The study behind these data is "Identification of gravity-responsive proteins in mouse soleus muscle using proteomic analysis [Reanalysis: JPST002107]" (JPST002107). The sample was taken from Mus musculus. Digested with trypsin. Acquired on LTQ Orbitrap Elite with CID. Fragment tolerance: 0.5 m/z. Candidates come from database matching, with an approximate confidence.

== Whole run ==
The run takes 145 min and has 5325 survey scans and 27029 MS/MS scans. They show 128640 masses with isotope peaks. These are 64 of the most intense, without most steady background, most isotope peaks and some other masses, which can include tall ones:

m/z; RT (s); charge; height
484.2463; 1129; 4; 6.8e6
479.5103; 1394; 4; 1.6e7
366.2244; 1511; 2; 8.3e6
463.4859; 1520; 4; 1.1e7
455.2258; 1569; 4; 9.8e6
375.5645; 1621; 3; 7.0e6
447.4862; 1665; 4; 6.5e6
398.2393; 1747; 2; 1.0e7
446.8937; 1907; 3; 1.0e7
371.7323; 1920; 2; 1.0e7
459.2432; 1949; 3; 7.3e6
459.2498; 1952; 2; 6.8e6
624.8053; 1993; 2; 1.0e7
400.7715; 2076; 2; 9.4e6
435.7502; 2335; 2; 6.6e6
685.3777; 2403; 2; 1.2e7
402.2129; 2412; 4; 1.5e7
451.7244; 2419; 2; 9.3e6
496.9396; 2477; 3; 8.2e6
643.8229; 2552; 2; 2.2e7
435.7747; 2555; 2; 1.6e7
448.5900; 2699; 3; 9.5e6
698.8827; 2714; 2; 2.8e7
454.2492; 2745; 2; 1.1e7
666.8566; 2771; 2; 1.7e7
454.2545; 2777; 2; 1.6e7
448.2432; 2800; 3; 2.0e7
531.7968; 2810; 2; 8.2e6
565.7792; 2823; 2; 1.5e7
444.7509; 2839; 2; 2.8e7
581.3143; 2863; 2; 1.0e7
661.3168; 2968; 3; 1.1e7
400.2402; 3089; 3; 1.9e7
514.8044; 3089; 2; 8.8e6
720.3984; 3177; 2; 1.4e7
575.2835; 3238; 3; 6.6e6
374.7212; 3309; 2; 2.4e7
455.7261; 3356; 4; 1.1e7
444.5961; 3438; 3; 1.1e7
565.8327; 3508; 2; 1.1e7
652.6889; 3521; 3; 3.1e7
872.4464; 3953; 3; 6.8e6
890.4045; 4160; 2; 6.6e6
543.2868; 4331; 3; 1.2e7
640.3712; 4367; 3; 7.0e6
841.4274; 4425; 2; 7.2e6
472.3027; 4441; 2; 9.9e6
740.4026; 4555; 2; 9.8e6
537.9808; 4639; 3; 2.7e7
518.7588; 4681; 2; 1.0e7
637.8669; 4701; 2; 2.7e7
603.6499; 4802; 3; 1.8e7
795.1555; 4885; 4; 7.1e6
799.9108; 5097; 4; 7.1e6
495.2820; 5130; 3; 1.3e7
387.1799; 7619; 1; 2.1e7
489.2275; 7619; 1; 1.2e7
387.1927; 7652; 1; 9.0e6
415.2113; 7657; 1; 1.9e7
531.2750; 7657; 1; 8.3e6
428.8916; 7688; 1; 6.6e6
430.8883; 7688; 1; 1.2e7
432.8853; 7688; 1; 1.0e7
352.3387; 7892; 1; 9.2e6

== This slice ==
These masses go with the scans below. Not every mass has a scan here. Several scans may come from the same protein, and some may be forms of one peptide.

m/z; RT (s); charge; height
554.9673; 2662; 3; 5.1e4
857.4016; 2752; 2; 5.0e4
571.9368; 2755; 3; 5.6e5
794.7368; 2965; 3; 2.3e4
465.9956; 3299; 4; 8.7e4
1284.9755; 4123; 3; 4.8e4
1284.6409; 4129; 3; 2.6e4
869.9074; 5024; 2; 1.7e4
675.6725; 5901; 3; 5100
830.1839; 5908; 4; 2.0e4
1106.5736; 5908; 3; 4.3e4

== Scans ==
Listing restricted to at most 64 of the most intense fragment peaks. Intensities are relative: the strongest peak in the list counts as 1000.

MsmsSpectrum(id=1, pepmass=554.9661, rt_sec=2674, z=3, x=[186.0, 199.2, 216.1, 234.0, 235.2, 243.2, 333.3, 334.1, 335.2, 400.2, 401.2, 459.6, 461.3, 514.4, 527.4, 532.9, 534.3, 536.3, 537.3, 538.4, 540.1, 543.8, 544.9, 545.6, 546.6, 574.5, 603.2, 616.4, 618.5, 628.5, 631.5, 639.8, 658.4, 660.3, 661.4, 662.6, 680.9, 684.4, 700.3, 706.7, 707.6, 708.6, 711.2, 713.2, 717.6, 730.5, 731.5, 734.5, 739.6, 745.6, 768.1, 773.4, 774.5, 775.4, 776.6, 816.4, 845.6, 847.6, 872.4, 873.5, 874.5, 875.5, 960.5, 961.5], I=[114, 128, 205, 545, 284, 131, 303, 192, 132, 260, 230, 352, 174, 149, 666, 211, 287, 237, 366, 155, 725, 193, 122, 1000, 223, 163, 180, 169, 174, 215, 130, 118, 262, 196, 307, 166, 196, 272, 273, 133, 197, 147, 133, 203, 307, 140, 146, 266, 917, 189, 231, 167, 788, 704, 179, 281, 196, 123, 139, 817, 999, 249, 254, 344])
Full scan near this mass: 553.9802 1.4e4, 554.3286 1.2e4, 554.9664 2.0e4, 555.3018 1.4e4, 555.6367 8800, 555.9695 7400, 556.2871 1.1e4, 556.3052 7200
Candidate: K(+57.02)GTDFQLNQLEGKK [possible, 55%]; (+57.02)-KGTDFQLNQLEGKK [unlikely, 30%]; something else [unlikely, 15%]
The doubt is over which residue is modified.
From: Serotransferrin (Tf, Q921I1)
What each peak is (top candidate): 243.2: b2 | 461.3: y4 | 545.6: b9²⁺ | 574.5: y5 | 603.2: y10²⁺ | 660.3: y11²⁺ | 684.4: y6-H2O | 711.2: y12²⁺ | 734.5: b6 | 739.6: y13²⁺ | 816.4: y7 | 847.6: b7 | 961.5: b8

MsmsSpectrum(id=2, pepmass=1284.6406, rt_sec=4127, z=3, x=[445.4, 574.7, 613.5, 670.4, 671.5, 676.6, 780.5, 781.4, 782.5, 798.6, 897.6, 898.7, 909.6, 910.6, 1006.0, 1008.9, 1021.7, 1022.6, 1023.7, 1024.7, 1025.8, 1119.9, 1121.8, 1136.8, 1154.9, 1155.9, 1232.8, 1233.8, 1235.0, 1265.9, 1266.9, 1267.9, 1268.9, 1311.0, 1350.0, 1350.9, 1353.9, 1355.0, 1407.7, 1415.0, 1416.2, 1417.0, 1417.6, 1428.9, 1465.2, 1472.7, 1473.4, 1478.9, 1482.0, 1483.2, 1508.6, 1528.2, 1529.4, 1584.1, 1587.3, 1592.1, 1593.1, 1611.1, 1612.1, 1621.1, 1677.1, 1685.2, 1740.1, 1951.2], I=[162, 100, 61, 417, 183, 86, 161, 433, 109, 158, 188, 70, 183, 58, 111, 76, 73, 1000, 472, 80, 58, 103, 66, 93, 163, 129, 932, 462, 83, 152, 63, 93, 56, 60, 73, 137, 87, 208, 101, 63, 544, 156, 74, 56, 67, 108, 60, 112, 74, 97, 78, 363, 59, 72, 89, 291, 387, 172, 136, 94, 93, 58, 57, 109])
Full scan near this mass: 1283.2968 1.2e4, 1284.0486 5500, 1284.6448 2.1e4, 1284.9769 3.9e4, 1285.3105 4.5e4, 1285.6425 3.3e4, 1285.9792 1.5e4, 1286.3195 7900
Candidate: KGSPDQPQALPLPEQAQEQAQEQAQEQVQPKPLES [probable, 90%]
From: Apolipoprotein A-IV (Apoa4, P06728)
What each peak is: 445.4: y4 | 613.5: b6 | 670.4: y6 | 671.5: y6 isotope | 780.5: y7-H2O | 781.4: y7-NH3 | 782.5: y7-NH3 isotope | 798.6: y7 | 897.6: y8 | 898.7: y8 isotope | 909.6: b9 | 910.6: b9 isotope | 1022.6: b10 | 1023.7: b10 isotope | 1121.8: b21²⁺ | 1136.8: y10-H2O or b31³⁺ | 1154.9: y10 | 1155.9: y10 isotope | 1232.8: b12 | 1233.8: b12 isotope | 1311.0: y23²⁺ | 1350.0: b25²⁺ | 1353.9: y12 | 1472.7: y26²⁺ | 1482.0: y13 | 1528.2: b28²⁺ | 1592.1: b29²⁺ | 1611.1: y14 | 1612.1: y14 isotope

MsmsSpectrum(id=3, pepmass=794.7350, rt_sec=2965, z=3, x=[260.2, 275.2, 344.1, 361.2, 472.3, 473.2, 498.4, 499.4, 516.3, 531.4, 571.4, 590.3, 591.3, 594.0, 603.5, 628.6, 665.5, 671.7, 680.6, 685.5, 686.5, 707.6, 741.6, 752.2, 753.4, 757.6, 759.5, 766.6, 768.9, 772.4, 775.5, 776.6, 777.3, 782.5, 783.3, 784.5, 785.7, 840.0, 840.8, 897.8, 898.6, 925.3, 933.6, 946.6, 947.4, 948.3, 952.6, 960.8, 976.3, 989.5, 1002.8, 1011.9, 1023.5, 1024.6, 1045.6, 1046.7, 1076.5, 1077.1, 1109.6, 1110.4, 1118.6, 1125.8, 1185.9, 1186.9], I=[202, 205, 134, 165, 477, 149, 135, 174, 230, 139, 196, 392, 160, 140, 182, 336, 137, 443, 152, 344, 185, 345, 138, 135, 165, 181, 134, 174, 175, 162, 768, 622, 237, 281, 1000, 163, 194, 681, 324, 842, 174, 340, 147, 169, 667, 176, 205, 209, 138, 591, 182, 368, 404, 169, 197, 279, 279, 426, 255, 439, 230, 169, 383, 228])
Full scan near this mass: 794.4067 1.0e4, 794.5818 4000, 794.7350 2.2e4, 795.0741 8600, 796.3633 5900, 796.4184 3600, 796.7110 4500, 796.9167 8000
Candidate: QTMQ(+0.98)VDEHARPQTTLEQLQK [unlikely, 35%]; QTMQVDEHARPQTTLEQLQK as its M+1 isotope [unlikely, 25%]; QTMQVDEHARPQ(+0.98)TTLEQLQK [unlikely, 20%]; something else [unlikely, 20%]
From: 3-ketoacyl-CoA thiolase, mitochondrial (Acaa2, Q8BWT1), if the peptide is right
What each peak is (top candidate): 275.2: y2 | 344.1: b3-NH3 | 361.2: b3 | 499.4: y4-NH3 | 516.3: y4 | 590.3: b10-H2O²⁺ | 671.7: y11²⁺ | 752.2: y19³⁺ | 753.4: b13-H2O²⁺ | 775.5: y13²⁺ | 840.0: y14²⁺ | 897.8: y15²⁺ | 947.4: y16²⁺ | 960.8: y8 | 1011.9: y17²⁺ | 1023.5: b9-H2O | 1024.6: b9-H2O isotope | 1045.6: b18-H2O²⁺ | 1077.1: y18²⁺ | 1109.6: b19-H2O²⁺ | 1118.6: b19²⁺ or y19-H2O²⁺

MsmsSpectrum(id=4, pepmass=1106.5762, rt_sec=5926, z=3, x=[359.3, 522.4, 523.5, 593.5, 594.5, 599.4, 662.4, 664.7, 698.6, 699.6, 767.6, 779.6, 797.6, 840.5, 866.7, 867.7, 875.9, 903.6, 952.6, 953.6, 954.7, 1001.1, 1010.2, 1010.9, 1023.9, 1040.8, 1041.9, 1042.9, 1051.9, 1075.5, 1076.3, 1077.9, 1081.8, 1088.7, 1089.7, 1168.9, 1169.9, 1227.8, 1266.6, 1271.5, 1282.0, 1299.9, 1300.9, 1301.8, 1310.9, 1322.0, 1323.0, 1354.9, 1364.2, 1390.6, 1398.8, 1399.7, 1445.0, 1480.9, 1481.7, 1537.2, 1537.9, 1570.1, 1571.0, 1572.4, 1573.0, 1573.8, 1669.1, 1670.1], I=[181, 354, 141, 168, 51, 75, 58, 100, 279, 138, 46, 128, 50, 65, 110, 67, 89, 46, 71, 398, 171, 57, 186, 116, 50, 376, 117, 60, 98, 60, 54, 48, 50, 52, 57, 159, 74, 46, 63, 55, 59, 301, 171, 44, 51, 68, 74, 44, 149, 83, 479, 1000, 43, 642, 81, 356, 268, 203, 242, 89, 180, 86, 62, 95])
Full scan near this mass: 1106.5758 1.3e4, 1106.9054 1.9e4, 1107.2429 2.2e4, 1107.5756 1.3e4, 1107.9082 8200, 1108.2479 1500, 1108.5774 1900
Candidate: AALSAGKVPPETIDSVIVGNVMQSSSDAAYLAR [confident, 99%]
From: 3-ketoacyl-CoA thiolase, mitochondrial (Acaa2, Q8BWT1)
What each peak is: 359.3: y3 | 522.4: y4 | 523.5: y4 isotope | 593.5: y5 | 594.5: y5 isotope | 599.4: b7 | 664.7: y6 | 698.6: b8 | 699.6: b8 isotope | 767.6: a9 | 779.6: y7 | 866.7: y8 | 867.7: y8 isotope | 903.6: b19²⁺ | 953.6: y9 | 954.7: y9 isotope | 1010.2: b21²⁺ | 1040.8: y10 | 1041.9: y10 isotope | 1089.7: y21-H2O²⁺ | 1168.9: y11 | 1169.9: y11 isotope | 1299.9: y12 | 1300.9: y12 isotope | 1310.9: y25²⁺ | 1398.8: y13 | 1537.2: b31²⁺ | 1570.1: y15 | 1571.0: y15 isotope | 1572.4: b32²⁺ | 1669.1: y16

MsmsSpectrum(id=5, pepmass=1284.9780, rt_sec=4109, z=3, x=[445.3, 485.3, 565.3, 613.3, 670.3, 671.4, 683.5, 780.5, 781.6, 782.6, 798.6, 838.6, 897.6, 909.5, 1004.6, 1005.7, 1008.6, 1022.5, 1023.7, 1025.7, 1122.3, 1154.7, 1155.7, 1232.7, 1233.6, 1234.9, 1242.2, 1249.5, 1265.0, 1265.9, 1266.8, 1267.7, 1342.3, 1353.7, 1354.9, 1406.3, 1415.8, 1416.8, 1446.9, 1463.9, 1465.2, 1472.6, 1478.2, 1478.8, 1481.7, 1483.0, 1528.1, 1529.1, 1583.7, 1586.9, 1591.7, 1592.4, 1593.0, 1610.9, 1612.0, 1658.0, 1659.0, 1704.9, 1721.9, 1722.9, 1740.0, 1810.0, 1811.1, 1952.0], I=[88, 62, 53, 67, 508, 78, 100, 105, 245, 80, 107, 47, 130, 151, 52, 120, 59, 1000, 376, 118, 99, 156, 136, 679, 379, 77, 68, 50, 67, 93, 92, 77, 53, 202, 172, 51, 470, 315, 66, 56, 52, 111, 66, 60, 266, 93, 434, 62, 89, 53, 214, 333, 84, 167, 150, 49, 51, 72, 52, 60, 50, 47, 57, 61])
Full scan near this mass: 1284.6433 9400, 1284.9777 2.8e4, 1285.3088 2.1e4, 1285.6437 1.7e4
Candidate: KGSPDQPQALPLPEQAQEQAQEQAQEQVQPKPLES as its M+1 isotope [likely, 75%]; KGSPDQPQALPLPEQAQEQAQ(+0.98)EQAQEQVQPKPLES [unlikely, 10%]; something else [unlikely, 15%]
A deamidated peptide is hard to tell from a heavier isotope of the unmodified one.
From: Apolipoprotein A-IV (Apoa4, P06728)
What each peak is (top candidate): 445.3: y4 | 485.3: b5 | 613.3: b6 | 670.3: y6 | 671.4: y6 isotope | 780.5: y7-H2O | 781.6: y7-NH3 | 782.6: y7-NH3 isotope | 798.6: y7 | 838.6: b8 | 897.6: y8 | 909.5: b9 | 1004.6: b10-H2O | 1008.6: y9-NH3 | 1022.5: b10 or b19²⁺ | 1025.7: y9 | 1154.7: y10 | 1155.7: y10 isotope | 1232.7: b12 | 1233.6: b12 isotope | 1353.7: y12 | 1354.9: y12 isotope | 1415.8: y25²⁺ | 1472.6: y26²⁺ | 1478.2: b27²⁺ | 1481.7: y13 | 1528.1: b28²⁺ | 1586.9: b15 | 1591.7: b29²⁺ | 1610.9: y14 | 1612.0: y14 isotope | 1658.0: b16 | 1659.0: b16 isotope | 1721.9: y15-NH3 | 1722.9: y15-NH3 isotope | 1810.0: y16 | 1811.1: y16 isotope

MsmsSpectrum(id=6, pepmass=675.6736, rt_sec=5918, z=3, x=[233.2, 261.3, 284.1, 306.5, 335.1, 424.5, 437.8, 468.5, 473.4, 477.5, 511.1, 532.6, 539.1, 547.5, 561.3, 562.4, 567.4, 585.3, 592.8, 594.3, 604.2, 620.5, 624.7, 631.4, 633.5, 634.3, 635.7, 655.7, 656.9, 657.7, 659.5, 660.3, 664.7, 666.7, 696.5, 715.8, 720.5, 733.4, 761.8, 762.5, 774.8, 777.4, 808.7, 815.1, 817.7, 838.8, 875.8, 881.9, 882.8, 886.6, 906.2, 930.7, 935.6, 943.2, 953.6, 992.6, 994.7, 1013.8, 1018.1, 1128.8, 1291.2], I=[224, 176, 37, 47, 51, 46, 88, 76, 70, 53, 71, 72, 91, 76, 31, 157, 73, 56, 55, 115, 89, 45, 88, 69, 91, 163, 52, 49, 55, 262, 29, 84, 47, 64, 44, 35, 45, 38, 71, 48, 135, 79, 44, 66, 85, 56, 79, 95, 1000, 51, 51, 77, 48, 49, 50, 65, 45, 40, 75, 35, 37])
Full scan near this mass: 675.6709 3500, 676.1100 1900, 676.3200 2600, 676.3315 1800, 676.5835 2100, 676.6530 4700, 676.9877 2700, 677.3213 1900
Candidate: EMSGDLEQGM(+15.99)LAVVKC(+57.02)LK as its M+1 isotope [probable, 90%]
From: Annexin A11 (Anxa11, P97384)
What each peak is: 233.2: a2 | 261.3: b2 | 539.1: b10-H2O²⁺ or y9²⁺ | 604.2: b11²⁺ | 633.5: b6 | 696.5: y12²⁺ | 817.7: y7 | 882.8: y16²⁺

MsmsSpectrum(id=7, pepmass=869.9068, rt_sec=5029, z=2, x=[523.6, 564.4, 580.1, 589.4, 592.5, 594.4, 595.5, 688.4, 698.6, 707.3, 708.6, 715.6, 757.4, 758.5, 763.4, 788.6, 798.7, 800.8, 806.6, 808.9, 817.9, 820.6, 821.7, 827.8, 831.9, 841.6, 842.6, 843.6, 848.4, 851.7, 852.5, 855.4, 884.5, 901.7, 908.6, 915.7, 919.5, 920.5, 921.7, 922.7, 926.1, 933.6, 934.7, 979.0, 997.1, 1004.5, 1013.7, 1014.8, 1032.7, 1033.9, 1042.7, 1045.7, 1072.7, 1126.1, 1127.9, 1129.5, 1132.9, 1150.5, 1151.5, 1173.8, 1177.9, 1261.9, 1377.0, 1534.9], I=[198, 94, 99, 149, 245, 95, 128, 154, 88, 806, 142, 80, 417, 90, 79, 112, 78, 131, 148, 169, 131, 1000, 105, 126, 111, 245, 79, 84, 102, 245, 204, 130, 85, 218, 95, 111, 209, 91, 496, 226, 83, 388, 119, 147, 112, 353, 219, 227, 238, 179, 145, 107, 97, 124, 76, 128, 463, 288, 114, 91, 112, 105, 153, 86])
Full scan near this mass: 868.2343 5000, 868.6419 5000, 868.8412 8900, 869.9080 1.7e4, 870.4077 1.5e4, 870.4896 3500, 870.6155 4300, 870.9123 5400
Candidate: GFGTDEQAIIDC(+57.02)LGSR [confident, 99%]
From: Annexin A11 (Anxa11, P97384)
What each peak is: 589.4: b6-H2O | 592.5: y5 | 707.3: y6 | 788.6: b8-H2O | 806.6: b8 | 820.6: y7 | 821.7: y7 isotope | 841.6: y15²⁺ | 901.7: b9-H2O | 915.7: y8-H2O | 919.5: b9 | 920.5: b9 isotope | 933.6: y8 | 934.7: y8 isotope | 1004.5: y9 | 1014.8: b10-H2O | 1032.7: b10 | 1132.9: y10 | 1261.9: y11 | 1377.0: y12 | 1534.9: y14

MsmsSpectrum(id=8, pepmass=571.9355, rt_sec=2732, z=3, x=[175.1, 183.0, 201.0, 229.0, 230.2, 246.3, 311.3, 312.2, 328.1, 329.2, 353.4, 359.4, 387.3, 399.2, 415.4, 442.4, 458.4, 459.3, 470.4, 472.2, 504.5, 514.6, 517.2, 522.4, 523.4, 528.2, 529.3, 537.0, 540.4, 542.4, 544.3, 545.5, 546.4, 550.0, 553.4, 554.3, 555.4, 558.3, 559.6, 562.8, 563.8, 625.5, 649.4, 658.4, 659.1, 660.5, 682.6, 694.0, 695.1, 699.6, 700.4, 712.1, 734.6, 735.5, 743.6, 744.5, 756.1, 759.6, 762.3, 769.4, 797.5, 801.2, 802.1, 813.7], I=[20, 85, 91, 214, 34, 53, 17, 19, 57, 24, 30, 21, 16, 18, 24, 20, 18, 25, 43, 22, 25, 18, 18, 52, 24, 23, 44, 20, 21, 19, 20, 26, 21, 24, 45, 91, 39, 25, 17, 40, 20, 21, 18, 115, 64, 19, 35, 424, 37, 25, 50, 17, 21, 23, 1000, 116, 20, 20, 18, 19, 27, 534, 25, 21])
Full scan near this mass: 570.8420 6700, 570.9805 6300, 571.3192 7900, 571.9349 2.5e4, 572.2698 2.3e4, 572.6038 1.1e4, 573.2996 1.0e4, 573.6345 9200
Candidate: IDVAEEEKYDM(+15.99)EVK [probable, 90%]
From: Troponin I, fast skeletal muscle (Tnni2, P13412)
What each peak is: 201.0: a2 | 229.0: b2 | 246.3: y2 | 328.1: b3 | 522.4: y4 | 523.4: y4 isotope | 528.2: b5 | 529.3: y8²⁺ | 658.4: y10²⁺ | 694.0: y11²⁺ | 743.6: y12²⁺ | 801.2: y13²⁺

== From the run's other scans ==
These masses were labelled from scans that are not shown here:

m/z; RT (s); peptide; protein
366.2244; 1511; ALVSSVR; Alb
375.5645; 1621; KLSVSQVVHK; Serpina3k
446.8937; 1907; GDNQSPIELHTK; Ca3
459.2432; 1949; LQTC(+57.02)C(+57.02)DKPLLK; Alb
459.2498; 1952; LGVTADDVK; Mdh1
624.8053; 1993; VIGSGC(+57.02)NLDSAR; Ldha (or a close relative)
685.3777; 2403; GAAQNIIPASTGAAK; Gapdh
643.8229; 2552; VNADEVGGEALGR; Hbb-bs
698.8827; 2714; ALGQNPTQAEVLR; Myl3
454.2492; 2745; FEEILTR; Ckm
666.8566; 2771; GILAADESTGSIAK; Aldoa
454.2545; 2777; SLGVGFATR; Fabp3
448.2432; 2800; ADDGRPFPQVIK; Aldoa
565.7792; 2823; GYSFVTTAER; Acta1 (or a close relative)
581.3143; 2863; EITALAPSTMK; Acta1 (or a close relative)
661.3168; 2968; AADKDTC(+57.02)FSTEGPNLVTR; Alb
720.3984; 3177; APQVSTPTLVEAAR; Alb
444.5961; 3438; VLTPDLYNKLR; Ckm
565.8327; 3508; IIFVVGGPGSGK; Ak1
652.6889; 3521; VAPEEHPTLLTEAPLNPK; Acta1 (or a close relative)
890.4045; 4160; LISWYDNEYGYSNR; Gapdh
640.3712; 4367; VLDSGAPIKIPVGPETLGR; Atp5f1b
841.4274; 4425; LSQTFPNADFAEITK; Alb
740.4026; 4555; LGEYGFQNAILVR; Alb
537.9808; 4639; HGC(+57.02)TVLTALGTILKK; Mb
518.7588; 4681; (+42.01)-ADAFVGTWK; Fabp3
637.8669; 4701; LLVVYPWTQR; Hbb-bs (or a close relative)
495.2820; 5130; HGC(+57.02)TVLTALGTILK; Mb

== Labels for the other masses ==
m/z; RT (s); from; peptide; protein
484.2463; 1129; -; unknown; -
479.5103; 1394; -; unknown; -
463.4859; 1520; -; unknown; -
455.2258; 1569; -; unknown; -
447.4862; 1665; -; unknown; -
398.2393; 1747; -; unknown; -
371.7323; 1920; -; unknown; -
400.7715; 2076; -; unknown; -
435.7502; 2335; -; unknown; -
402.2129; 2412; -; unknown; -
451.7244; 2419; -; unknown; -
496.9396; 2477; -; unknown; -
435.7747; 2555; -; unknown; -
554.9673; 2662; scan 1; K(+57.02)GTDFQLNQLEGKK (site uncertain); Tf
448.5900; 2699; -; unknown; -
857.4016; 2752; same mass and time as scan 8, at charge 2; IDVAEEEKYDM(+15.99)EVK; Tnni2
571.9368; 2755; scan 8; IDVAEEEKYDM(+15.99)EVK; Tnni2
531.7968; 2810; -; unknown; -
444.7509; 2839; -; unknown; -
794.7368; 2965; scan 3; QTMQ(+0.98)VDEHARPQTTLEQLQK (only a guess); Acaa2, if the peptide is right
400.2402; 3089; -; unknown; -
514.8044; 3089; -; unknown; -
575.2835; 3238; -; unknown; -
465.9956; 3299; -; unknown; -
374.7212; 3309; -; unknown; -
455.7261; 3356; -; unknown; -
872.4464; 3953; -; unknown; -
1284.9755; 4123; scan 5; KGSPDQPQALPLPEQAQEQAQEQAQEQVQPKPLES as its M+1 isotope (uncertain); Apoa4
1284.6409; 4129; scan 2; KGSPDQPQALPLPEQAQEQAQEQAQEQVQPKPLES; Apoa4
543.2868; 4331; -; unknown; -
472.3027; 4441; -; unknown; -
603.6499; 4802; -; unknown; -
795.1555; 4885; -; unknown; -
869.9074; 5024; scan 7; GFGTDEQAIIDC(+57.02)LGSR; Anxa11
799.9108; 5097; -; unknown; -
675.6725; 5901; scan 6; EMSGDLEQGM(+15.99)LAVVKC(+57.02)LK as its M+1 isotope; Anxa11
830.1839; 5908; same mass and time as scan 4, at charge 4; AALSAGKVPPETIDSVIVGNVMQSSSDAAYLAR; Acaa2
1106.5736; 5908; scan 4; AALSAGKVPPETIDSVIVGNVMQSSSDAAYLAR; Acaa2
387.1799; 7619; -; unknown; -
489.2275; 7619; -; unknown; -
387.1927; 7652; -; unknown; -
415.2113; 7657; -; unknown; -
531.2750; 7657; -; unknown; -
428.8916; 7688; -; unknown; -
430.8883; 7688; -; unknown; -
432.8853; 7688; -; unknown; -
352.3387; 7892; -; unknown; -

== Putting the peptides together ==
- Scans 6 and 7: 2 peptides of Annexin A11 (Anxa11, P97384). These scans cover residues 213-228 and 411-428 of its 503 residues.